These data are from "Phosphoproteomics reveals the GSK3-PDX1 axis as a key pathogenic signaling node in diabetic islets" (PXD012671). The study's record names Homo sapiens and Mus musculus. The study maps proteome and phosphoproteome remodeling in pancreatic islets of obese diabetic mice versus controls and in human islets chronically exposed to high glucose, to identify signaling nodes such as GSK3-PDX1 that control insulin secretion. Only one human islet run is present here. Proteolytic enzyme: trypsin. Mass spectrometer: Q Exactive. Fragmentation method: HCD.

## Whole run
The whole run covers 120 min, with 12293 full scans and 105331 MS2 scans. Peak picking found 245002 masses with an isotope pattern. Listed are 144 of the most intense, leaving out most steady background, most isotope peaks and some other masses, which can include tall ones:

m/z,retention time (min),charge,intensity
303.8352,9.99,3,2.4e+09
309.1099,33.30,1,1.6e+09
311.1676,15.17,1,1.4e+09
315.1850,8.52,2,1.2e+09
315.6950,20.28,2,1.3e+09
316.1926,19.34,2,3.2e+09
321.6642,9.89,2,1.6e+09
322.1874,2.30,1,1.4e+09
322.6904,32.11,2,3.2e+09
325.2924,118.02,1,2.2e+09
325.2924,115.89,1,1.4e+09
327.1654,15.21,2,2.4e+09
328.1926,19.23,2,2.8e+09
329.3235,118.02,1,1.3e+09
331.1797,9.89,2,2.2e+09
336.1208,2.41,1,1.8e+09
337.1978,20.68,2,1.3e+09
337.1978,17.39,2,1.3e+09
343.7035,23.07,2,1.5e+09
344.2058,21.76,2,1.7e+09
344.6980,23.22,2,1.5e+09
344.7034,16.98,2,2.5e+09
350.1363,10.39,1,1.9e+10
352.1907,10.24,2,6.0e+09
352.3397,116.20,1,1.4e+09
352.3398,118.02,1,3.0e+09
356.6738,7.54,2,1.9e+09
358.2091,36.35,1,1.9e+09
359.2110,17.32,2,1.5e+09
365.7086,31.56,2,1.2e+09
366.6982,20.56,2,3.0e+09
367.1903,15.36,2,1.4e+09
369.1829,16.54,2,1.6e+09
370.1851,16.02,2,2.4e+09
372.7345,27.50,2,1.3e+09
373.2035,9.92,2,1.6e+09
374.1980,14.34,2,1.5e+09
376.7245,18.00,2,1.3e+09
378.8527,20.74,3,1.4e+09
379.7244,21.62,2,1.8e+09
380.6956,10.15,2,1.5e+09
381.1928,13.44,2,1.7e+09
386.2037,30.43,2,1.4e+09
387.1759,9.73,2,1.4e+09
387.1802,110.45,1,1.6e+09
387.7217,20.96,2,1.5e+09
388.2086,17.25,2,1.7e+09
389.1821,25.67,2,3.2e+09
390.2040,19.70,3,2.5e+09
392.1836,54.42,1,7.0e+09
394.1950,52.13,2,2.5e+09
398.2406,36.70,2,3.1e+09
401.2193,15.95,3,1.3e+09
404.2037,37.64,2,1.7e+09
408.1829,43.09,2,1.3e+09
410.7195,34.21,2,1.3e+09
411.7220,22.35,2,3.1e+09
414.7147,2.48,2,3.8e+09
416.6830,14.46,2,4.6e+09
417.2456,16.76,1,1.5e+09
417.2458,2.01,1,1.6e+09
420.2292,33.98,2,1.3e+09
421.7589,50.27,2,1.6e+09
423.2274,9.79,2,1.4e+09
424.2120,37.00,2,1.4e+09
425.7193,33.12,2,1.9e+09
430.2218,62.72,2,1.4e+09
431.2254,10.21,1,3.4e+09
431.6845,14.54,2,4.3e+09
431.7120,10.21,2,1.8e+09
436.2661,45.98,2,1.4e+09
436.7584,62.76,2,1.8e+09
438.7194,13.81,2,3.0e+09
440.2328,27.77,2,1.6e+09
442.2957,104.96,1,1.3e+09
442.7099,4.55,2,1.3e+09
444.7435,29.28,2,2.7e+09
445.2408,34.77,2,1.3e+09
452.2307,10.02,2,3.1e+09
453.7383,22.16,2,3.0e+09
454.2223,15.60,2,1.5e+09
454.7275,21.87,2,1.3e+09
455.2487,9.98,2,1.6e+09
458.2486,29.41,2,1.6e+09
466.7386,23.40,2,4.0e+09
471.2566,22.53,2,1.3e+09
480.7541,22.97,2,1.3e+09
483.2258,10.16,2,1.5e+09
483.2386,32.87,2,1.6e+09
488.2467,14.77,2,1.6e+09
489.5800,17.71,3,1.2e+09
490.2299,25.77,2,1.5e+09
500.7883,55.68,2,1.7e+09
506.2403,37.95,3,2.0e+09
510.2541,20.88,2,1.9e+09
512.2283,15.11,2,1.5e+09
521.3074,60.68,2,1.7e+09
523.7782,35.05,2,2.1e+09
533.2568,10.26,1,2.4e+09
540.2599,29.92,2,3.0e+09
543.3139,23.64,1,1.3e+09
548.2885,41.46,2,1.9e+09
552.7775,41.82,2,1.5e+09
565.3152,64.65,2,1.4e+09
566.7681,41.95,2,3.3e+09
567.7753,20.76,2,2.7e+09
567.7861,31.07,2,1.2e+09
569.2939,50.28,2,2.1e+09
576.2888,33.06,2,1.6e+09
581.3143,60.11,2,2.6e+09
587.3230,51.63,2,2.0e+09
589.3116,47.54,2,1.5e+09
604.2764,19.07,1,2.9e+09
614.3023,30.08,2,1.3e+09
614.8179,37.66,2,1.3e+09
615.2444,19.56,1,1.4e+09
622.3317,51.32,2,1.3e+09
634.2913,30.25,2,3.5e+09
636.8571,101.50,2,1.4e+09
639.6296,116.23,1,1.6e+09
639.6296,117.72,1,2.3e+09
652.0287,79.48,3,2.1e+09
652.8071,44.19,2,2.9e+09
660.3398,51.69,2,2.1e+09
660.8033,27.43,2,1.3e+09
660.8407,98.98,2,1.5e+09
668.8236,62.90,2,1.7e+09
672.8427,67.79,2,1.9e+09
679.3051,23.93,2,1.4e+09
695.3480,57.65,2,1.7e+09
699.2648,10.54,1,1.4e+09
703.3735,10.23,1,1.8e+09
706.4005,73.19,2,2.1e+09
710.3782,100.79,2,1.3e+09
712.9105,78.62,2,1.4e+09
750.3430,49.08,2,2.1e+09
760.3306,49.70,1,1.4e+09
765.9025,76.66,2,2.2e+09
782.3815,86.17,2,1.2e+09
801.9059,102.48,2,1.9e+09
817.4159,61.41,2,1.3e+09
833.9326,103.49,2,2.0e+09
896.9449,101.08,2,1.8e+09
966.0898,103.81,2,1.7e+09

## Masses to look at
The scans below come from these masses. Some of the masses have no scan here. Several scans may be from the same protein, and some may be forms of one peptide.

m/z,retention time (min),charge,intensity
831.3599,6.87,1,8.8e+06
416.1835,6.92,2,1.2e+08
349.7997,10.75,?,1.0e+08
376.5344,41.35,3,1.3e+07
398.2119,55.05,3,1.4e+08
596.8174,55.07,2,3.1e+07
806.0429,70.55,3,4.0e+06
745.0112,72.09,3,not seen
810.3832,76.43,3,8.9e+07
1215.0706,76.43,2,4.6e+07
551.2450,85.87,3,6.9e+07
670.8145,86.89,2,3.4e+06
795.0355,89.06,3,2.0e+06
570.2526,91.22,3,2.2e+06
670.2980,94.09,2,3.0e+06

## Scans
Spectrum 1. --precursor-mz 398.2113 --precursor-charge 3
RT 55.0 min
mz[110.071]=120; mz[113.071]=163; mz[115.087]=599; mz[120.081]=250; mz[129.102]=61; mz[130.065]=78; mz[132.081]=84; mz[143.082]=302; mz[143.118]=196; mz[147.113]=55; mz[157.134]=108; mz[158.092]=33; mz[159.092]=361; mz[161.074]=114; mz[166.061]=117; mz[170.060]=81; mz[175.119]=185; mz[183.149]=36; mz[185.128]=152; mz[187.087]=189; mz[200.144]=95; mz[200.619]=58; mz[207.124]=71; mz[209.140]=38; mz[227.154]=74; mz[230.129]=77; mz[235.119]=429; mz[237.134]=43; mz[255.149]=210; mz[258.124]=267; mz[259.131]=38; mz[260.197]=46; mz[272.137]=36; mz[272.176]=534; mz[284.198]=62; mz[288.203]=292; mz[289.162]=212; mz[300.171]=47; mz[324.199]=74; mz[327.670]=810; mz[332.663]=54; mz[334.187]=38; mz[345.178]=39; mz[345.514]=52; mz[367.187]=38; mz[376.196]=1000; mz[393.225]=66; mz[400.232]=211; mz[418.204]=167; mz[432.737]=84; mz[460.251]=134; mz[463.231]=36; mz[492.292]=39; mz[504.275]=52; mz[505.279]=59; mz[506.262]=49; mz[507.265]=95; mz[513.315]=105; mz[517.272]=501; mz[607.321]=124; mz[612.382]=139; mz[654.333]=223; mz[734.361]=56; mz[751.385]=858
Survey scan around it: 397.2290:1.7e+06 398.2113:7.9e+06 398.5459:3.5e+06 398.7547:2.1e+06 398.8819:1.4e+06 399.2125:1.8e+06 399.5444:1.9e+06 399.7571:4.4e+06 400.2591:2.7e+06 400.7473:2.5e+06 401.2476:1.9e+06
Peptide call: AAWIPHVENR
Estimated confidence: 99%
Fragment ions:
mz,ion
175.119,y1
289.162,y2
418.204,y3
517.272,y4
654.333,y5
327.670,y5^2
751.385,y6
376.196,y6^2
432.737,y7^2
143.082,b2
158.092,y1-17
272.137,y2-17
734.361,y6-17
367.187,y6-18^2
115.087,a2
207.124,int PH-28
209.140,int HV-28
230.129,int AW-28
235.119,int PH
237.134,int HV
258.124,int AW
272.176,int WI-28
300.171,int WI
334.187,int PHV
463.231,int PHVE
110.071,H immonium
159.092,W immonium

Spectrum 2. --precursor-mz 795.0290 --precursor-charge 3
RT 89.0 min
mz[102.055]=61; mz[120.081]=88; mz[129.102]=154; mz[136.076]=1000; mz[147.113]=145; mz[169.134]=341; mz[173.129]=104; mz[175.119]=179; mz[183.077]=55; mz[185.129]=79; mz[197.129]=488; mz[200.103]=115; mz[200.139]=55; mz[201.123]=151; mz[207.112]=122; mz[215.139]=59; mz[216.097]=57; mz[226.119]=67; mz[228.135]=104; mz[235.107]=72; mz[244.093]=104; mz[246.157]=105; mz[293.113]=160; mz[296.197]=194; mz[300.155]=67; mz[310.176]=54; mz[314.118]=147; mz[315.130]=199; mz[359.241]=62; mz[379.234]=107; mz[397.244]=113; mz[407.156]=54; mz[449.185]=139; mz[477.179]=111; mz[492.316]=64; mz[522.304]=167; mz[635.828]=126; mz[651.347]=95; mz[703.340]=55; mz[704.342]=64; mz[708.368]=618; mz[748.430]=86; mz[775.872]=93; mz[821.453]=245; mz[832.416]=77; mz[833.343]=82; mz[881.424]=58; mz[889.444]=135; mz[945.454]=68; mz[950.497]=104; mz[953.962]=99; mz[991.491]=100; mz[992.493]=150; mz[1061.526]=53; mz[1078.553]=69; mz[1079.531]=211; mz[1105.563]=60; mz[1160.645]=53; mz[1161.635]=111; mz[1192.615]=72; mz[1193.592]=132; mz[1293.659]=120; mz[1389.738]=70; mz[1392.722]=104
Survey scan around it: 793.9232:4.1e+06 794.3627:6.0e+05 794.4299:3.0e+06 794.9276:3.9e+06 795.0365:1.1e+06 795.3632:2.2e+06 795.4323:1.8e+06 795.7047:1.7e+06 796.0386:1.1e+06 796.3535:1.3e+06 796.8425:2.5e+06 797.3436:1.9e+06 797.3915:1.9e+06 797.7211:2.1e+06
Peptide call: [Gln->pyro-Glu]-QMAYENLNDKDQELGEYLAR
Estimated confidence: 90%
Fragment ions:
mz,ion
175.119,y1
246.157,y2
359.241,y3
522.304,y4
651.347,y5
708.368,y6
821.453,y7
950.497,y8
1078.553,y9
1193.592,y10
775.872,y13^2
832.416,y14^2
889.444,y15^2
953.962,y16^2
314.118,b3
477.179,b4
1061.526,y9-17
945.454,y16-17^2
449.185,a4
185.129,int LA
200.139,int NL-28
207.112,int AY-28
216.097,int EN-28
228.135,int NL
235.107,int AY
244.093,int EN
293.113,int YE
300.155,int ELG
407.156,int YEN
102.055,E immonium
136.076,Y immonium

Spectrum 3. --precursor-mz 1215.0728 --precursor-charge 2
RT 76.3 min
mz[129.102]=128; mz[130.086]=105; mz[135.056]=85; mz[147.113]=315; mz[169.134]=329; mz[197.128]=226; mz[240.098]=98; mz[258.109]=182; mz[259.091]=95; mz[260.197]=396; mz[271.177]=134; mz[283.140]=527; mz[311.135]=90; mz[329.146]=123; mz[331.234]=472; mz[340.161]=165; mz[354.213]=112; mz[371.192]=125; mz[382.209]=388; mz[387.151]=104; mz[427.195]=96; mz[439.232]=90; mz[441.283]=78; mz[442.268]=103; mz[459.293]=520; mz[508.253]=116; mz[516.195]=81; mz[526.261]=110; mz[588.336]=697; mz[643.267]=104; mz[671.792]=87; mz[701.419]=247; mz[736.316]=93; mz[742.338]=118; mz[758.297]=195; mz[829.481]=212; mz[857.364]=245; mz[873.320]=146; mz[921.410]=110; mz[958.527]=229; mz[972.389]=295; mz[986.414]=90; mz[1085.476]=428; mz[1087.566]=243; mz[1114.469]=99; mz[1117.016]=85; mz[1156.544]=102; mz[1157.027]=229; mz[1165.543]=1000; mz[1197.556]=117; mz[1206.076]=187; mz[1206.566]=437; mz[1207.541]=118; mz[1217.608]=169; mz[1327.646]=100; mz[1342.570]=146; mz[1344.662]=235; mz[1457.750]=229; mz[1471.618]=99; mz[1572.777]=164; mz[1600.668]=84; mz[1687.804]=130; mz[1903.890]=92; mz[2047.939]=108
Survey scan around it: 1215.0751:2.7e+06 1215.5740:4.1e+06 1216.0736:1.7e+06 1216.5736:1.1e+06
Peptide call: VPGQGSSEDDLQEEEQIEQAIK
Estimated confidence: 99%
Fragment ions:
mz,ion
147.113,y1
260.197,y2
331.234,y3
459.293,y4
588.336,y5
701.419,y6
829.481,y7
958.527,y8
1087.566,y9
1344.662,y11
1457.750,y12
1572.777,y13
1687.804,y14
1903.890,y16
2047.939,y18
1117.016,y20^2
1165.543,y21^2
197.128,b2
382.209,b4
439.232,b5
526.261,b6
742.338,b8
857.364,b9
972.389,b10
1085.476,b11
1342.570,b13
1471.618,b14
1600.668,b15
129.102,y1-18
130.086,y1-17
441.283,y4-18
442.268,y4-17
1327.646,y11-17
1157.027,y21-17^2
508.253,b6-18
169.134,a2
354.213,a4
1206.566,precursor-17^2
240.098,int QE-18
258.109,int QE
259.091,int EE
283.140,int PGQ
311.135,int EQA-18
329.146,int EQA
340.161,int PGQG
371.192,int LQE
387.151,int QEE
427.195,int PGQGS
516.195,int QEEE

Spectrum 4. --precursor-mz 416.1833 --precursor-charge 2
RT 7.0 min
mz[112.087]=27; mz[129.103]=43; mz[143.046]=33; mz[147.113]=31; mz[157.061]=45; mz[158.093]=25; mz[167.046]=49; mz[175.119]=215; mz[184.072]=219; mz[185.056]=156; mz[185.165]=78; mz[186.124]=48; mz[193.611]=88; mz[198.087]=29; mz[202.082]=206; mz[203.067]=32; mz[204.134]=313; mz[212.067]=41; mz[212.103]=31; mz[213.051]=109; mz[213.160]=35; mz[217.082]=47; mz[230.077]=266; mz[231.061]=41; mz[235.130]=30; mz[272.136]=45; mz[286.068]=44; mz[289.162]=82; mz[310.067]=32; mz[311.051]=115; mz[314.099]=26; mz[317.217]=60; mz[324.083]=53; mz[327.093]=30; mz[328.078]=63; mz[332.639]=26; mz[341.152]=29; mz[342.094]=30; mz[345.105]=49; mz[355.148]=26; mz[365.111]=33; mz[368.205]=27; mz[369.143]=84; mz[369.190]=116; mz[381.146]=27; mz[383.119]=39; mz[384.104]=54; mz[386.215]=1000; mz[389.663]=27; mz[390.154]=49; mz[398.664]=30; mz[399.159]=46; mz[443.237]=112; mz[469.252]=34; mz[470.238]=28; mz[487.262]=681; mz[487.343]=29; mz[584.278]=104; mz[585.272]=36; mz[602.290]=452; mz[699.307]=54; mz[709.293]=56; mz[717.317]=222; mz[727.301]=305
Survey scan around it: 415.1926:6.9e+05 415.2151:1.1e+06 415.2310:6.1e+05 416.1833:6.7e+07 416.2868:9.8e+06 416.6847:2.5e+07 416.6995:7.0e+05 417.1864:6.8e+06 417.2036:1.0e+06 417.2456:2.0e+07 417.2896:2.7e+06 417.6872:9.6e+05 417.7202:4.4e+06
Peptide call: NDDTPNR
Estimated confidence: 99%
Fragment ions:
mz,ion
175.119,y1
289.162,y2
386.215,y3
487.262,y4
602.290,y5
717.317,y6
230.077,b2
345.105,b3
158.093,y1-17
272.136,y2-17
368.205,y3-18
369.190,y3-17
469.252,y4-18
470.238,y4-17
235.130,y4-18^2
584.278,y5-18
699.307,y6-18
212.067,b2-18
213.051,b2-17
327.093,b3-18
328.078,b3-17
202.082,a2
203.067,int DD-28
212.103,int PN
217.082,int DT
231.061,int DD
112.087,R-17 immonium

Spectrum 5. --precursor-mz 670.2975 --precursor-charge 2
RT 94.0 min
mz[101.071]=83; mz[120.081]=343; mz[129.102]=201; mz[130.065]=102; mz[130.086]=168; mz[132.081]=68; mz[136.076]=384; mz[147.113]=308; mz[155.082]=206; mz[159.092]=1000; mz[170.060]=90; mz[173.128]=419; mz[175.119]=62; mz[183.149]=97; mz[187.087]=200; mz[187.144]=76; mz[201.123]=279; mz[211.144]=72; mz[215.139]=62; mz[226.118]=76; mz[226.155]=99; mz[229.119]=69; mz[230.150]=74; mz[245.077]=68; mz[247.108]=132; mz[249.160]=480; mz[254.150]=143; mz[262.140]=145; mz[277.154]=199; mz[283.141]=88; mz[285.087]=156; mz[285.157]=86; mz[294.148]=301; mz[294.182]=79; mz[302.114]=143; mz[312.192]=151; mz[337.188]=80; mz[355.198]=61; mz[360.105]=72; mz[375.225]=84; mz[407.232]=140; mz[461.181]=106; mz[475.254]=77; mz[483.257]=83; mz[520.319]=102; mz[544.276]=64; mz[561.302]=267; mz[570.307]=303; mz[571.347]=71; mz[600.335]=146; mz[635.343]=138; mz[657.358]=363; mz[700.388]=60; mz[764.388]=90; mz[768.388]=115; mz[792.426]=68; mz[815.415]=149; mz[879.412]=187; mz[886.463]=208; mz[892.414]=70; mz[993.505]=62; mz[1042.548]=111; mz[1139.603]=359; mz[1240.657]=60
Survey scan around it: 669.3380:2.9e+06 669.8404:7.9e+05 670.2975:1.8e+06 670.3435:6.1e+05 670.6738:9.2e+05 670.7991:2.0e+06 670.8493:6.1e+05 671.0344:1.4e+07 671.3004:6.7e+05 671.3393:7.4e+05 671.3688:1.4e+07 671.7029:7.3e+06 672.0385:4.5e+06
Peptide call: [Gln->pyro-Glu]-QYWDEDLLM[Oxidation]K
Estimated confidence: 99%
Fragment ions:
mz,ion
147.113,y1
294.148,y2
407.232,y3
520.319,y4
635.343,y5
764.388,y6
879.412,y7
461.181,b3
129.102,y1-18
130.086,y1-17
230.150,y2-64
571.347,y5-64
700.388,y6-64
815.415,y7-64
247.108,a2
360.105,int DED
101.071,Q immonium
136.076,Y immonium
159.092,W immonium
Probably co-isolated: YILGNPLTPGVTQGPQIDK (3+, m/z 671.03): y2 262.140, b2 277.154, y3 375.225, b5 561.302, y5 600.335, y6 657.358, y8 886.463, y10 1042.548, y11 1139.603, y12 1240.657

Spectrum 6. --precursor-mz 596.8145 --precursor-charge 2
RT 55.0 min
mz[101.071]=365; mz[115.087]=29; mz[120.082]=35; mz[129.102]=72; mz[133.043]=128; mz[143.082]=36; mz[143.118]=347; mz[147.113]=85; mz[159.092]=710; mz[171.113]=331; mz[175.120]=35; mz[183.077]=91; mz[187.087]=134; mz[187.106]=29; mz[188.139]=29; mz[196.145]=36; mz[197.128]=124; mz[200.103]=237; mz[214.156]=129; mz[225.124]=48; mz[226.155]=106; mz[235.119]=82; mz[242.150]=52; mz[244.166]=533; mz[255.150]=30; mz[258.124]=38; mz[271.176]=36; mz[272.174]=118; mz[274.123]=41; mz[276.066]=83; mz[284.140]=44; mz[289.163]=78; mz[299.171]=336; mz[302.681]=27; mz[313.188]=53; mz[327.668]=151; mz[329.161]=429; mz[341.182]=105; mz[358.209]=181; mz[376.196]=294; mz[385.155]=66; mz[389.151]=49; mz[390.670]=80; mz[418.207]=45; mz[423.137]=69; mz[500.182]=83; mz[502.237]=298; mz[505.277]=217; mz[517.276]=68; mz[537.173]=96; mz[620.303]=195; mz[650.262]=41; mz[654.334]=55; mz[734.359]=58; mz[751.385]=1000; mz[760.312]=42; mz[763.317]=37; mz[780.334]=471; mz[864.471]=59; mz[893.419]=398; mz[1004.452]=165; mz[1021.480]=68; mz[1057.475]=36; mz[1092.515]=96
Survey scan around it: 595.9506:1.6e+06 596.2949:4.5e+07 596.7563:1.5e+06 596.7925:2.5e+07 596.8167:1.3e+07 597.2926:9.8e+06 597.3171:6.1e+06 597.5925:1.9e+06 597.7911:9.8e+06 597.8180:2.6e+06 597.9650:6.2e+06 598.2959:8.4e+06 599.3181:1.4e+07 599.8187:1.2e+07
Same neutral mass as scan 1, in a different charge state and at about the same time. The peaks in common include that scan's y1, y2, y3, y4, y5, y5^2, y6 and y6^2.
Peptide call: AAWIPHVENR
Estimated confidence: 99%
Fragment ions:
mz,ion
175.120,y1
289.163,y2
418.207,y3
517.276,y4
654.334,y5
327.668,y5^2
751.385,y6
376.196,y6^2
864.471,y7
143.082,b2
329.161,b3
734.359,y6-17
115.087,a2
159.092,W immonium

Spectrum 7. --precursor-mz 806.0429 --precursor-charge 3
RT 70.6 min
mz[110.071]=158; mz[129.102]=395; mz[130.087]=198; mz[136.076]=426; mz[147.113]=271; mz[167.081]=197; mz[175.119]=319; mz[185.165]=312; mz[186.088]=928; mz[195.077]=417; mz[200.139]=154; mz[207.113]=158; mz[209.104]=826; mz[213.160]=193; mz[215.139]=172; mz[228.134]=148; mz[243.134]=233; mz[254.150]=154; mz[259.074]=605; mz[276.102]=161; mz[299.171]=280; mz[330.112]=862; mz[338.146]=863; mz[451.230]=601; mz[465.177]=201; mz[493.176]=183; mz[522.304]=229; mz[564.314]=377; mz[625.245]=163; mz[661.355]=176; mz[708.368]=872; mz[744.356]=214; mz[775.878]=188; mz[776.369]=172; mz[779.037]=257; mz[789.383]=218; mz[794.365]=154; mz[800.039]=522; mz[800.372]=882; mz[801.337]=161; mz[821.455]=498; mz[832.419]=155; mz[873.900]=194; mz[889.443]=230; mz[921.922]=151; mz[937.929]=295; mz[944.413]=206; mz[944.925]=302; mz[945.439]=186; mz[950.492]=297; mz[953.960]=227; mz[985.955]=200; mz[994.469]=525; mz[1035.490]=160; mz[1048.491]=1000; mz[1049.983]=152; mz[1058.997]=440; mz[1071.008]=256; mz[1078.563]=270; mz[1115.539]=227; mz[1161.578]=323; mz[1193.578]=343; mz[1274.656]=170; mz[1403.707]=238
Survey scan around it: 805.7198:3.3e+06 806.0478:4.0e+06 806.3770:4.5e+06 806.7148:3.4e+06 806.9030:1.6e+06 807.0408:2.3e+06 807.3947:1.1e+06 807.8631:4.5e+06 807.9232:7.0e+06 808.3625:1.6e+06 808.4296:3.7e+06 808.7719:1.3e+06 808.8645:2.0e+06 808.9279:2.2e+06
Compared with scan 2, the neutral mass is about 33.04 Da heavier. Recurring here: scan 2's y7, y8, y9, y10, y13^2, y14^2, y15^2 and y16^2.
Peptide call: QM[Oxidation]AYENLNDKDQELGEYLAR
Estimated confidence: 99%
Fragment ions:
mz,ion
175.119,y1
522.304,y4
708.368,y6
821.455,y7
950.492,y8
1078.563,y9
1193.578,y10
775.878,y13^2
832.419,y14^2
889.443,y15^2
953.960,y16^2
1035.490,y17^2
1071.008,y18^2
276.102,b2
945.439,y16-17^2
259.074,b2-17
330.112,b3-17
493.176,b4-17
800.039,precursor-18^3
800.372,precursor-17^3
136.076,Y immonium
Probably co-isolated: AHEILPNLVC[Carbamidomethyl]C[Carbamidomethyl]SAK (2+, m/z 806.40): y1 147.113, b2 209.104, b3 338.146, b4 451.230, b5 564.314, y5 625.245, y9 1048.491, y10 1161.578, y11 1274.656, y12 1403.707

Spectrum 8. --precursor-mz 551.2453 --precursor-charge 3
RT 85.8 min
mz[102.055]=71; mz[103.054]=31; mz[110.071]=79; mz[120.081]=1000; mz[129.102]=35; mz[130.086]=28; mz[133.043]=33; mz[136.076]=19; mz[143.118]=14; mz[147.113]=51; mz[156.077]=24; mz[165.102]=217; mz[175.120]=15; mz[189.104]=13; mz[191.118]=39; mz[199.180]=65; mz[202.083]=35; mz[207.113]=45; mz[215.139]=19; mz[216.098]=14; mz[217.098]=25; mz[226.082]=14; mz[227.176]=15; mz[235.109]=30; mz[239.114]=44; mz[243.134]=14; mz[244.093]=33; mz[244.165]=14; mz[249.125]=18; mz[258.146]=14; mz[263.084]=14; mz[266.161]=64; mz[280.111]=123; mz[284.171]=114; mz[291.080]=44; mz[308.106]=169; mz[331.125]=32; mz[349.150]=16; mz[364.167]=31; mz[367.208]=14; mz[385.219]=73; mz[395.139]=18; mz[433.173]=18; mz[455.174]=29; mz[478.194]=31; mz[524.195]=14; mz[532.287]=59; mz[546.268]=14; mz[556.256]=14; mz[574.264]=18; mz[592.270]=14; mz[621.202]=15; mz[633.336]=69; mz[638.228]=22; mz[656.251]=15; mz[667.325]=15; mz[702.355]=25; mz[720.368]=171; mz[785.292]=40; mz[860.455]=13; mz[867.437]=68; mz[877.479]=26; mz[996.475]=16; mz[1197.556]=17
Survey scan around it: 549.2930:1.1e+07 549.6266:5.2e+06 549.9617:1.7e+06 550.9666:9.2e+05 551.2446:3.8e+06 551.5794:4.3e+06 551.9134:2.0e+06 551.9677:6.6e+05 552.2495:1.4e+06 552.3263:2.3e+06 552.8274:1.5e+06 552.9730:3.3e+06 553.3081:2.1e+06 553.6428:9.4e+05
Peptide call: FC[Carbamidomethyl]FSNEFSTFTHK
Estimated confidence: 99%
Fragment ions:
mz,ion
147.113,y1
284.171,y2
385.219,y3
532.287,y4
633.336,y5
720.368,y6
867.437,y7
996.475,y8
1197.556,y10
308.106,b2
455.174,b3
656.251,b5
785.292,b6
129.102,y1-18
130.086,y1-17
266.161,y2-18
367.208,y3-18
702.355,y6-18
524.195,b4-18
280.111,a2
202.083,int SN
207.113,int FS-28
216.098,int NE-28
217.098,int FS-18
226.082,int NE-18
235.109,int FS
239.114,int TH
244.093,int NE
249.125,int TF
331.125,int SNE
349.150,int FSN
395.139,int C[Carbamidomethyl]FS
478.194,int FSNE
102.055,E immonium
110.071,H immonium
120.081,F immonium
133.043,C(cam) immonium

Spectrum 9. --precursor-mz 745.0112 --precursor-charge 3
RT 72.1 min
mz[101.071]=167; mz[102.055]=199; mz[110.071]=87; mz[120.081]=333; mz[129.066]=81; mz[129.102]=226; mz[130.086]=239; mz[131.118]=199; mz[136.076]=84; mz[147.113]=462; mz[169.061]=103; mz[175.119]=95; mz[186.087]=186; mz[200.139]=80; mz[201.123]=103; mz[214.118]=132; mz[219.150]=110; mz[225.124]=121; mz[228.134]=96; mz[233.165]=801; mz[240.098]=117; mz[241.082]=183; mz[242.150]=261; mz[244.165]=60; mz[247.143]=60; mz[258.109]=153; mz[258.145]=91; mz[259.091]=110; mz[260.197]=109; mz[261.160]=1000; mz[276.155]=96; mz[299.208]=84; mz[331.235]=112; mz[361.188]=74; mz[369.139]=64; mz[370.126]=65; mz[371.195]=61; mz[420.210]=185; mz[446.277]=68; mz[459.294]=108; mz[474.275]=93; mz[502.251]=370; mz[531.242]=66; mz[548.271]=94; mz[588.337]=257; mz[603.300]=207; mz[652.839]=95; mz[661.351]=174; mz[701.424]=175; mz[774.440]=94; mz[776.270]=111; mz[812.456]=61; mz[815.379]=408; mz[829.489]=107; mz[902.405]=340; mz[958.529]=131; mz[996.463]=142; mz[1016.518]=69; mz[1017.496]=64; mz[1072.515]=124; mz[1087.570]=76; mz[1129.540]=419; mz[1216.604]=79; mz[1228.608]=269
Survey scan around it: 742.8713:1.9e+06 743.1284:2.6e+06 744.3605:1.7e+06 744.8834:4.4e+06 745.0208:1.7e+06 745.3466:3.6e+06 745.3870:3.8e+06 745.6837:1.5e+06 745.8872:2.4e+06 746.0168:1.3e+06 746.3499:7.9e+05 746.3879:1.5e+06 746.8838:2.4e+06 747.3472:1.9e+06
Against scan 3, this peptide measures about 196.12 Da lighter. The peaks in common include that scan's y2, y3, y4, y5, y6, y7, y8 and y9. Shifted by that mass: that scan's b4 to 186.087 (b2 here), b10 to 776.270 (b8 here).
Peptide call: GQGSSEDDLQEEEQIEQAIK
Estimated confidence: 99%
Fragment ions:
mz,ion
147.113,y1
260.197,y2
331.235,y3
459.294,y4
588.337,y5
701.424,y6
829.489,y7
958.529,y8
1087.570,y9
1216.604,y10
186.087,b2
776.270,b8
129.102,y1-18
130.086,y1-17
812.456,y7-17
169.061,b2-17
371.195,int LQE
101.071,Q immonium
102.055,E immonium

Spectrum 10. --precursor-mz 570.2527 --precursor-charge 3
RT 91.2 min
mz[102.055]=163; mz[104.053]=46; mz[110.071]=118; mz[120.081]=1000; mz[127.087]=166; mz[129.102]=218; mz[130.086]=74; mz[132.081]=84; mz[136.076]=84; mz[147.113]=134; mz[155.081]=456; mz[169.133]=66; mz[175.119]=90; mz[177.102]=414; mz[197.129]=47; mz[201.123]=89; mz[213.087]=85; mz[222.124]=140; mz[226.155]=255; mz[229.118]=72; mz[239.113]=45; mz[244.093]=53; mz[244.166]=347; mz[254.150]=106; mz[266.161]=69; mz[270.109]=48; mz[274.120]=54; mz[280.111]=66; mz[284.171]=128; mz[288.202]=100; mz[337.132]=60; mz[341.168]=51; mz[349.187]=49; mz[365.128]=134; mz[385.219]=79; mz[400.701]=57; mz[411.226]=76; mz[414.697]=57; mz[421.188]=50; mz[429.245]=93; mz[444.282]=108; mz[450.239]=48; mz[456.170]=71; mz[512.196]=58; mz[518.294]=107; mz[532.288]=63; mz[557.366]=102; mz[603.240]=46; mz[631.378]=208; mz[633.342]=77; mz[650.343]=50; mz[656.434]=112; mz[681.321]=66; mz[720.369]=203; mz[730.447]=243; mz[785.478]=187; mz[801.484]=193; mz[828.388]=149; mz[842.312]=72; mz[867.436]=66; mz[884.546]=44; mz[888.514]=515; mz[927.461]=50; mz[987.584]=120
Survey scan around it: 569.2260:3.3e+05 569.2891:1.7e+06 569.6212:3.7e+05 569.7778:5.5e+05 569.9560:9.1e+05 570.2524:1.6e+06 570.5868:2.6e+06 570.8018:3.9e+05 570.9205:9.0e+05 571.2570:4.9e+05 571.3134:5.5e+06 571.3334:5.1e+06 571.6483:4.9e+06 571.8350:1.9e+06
Against scan 8, this peptide measures about 57.02 Da heavier. Shared peaks include that scan's y1, y2, y3, y4, y5, y6 and y7. Shifted by that mass: scan 8's b2 to 365.128, b3 to 512.196, b6 to 842.312.
Peptide call: [Carbamidomethyl]-FC[Carbamidomethyl]FSNEFSTFTHK
Estimated confidence: 90%
Fragment ions:
mz,ion
147.113,y1
284.171,y2
385.219,y3
532.288,y4
633.342,y5
720.369,y6
867.436,y7
365.128,b2
512.196,b3
842.312,b6
129.102,y1-18
130.086,y1-17
266.161,y2-18
177.102,a1
337.132,a2
102.055,E immonium
110.071,H immonium
120.081,F immonium

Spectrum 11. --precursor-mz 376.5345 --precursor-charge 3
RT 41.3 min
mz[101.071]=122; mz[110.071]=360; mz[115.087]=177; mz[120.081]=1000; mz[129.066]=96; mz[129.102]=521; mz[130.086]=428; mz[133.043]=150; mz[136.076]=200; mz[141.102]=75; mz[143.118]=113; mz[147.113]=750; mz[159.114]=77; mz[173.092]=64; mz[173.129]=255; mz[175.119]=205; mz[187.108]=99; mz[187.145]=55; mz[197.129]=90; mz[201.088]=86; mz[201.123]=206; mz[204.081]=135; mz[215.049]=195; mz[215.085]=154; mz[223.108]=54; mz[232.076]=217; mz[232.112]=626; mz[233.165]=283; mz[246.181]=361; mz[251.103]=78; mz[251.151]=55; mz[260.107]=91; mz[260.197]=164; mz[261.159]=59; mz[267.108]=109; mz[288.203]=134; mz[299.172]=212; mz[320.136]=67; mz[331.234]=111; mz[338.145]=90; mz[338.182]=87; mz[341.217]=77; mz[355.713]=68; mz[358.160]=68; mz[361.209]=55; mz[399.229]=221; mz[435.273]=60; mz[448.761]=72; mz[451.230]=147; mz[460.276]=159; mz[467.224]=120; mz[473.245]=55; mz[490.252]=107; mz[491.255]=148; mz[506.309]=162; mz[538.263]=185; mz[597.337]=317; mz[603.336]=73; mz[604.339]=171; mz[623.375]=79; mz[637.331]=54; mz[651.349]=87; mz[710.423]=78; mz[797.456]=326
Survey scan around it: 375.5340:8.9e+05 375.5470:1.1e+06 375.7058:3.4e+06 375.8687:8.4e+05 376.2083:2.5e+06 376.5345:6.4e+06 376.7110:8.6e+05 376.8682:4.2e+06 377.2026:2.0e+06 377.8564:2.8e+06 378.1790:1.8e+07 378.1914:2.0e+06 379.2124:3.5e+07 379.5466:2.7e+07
Peptide call: AC[Carbamidomethyl]VSIHEALK
Estimated confidence: 99%
Fragment ions:
mz,ion
147.113,y1
260.197,y2
331.234,y3
460.276,y4
597.337,y5
299.172,y5^2
710.423,y6
355.713,y6^2
797.456,y7
399.229,y7^2
448.761,y8^2
232.076,b2
129.102,y1-18
130.086,y1-17
204.081,a2
320.136,int HEA-18
338.145,int HEA
338.182,int SIH
451.230,int IHEA
467.224,int SIHE
110.071,H immonium
133.043,C(cam) immonium

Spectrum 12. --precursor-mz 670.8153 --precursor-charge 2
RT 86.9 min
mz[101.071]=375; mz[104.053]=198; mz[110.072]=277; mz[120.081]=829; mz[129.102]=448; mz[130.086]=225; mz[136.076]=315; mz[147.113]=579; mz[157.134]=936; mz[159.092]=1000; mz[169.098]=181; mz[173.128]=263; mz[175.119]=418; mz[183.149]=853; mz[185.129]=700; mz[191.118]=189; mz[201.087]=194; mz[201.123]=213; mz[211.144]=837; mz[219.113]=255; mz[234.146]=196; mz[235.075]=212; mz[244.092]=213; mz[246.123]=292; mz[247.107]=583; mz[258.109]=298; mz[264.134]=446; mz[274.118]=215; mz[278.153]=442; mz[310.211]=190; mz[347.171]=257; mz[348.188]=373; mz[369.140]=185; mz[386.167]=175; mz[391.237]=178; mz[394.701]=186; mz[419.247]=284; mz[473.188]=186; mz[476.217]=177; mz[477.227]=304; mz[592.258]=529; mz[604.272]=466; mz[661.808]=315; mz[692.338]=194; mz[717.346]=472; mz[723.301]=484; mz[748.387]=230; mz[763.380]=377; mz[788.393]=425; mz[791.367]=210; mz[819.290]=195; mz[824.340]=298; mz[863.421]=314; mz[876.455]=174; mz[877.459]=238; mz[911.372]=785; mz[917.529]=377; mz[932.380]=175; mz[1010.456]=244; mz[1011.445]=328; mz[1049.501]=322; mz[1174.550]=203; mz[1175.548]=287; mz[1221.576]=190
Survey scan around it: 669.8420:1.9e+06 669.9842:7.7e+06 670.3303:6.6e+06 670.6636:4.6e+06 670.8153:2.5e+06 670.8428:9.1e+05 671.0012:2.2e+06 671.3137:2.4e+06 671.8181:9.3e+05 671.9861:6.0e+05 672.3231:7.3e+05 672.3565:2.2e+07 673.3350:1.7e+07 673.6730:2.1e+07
Peptide call: QYWDEDLLMK
Estimated confidence: 99%
Fragment ions:
mz,ion
147.113,y1
278.153,y2
391.237,y3
748.387,y6
863.421,y7
1049.501,y8
129.102,y1-18
130.086,y1-17
274.118,b2-18
819.290,b6-18
932.380,b7-18
101.071,a1
264.134,a2
661.808,precursor-18^2
473.188,int DEDL
104.053,M immonium
136.076,Y immonium
159.092,W immonium
Probably co-isolated: FAQEQIAPLVSTMDENSK (3+, m/z 670.00): b2 219.113, y2 234.146, b3 347.171, y3 348.188, b4 476.217, y5 592.258, b5 604.272, y6 723.301, b7 788.393

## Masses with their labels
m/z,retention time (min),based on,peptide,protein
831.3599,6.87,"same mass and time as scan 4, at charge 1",NDDTPNR,SCG2
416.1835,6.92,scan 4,NDDTPNR,SCG2
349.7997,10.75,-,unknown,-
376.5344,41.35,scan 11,AC[Carbamidomethyl]VSIHEALK,TMED7 (or a close relative)
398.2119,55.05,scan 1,AAWIPHVENR,SCG2
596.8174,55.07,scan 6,AAWIPHVENR,SCG2
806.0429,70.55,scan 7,QM[Oxidation]AYENLNDKDQELGEYLAR,SCG2
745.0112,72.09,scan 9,GQGSSEDDLQEEEQIEQAIK,SCG2
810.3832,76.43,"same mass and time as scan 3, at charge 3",VPGQGSSEDDLQEEEQIEQAIK,SCG2
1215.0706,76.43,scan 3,VPGQGSSEDDLQEEEQIEQAIK,SCG2
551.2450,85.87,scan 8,FC[Carbamidomethyl]FSNEFSTFTHK,TMED7 (or a close relative)
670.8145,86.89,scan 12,QYWDEDLLMK,SCG2
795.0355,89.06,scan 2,[Gln->pyro-Glu]-QMAYENLNDKDQELGEYLAR,SCG2
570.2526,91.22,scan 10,[Carbamidomethyl]-FC[Carbamidomethyl]FSNEFSTFTHK,TMED7 (or a close relative)
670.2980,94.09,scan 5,[Gln->pyro-Glu]-QYWDEDLLM[Oxidation]K,SCG2

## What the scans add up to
- Scans 1, 2, 3, 4, 5, 6, 7, 9 and 12: 6 peptides of Secretogranin-2 (SCG2, P13521). These scans cover residues 481-510, 527-548 and 576-592 of its 617 residues.
- Scans 8, 10 and 11: 2 peptides of Transmembrane emp24 domain-containing protein 7 (TMED7, Q9Y3B3). These scans cover residues 108-120 and 150-159 of its 224 residues. Each could also come from a close relative.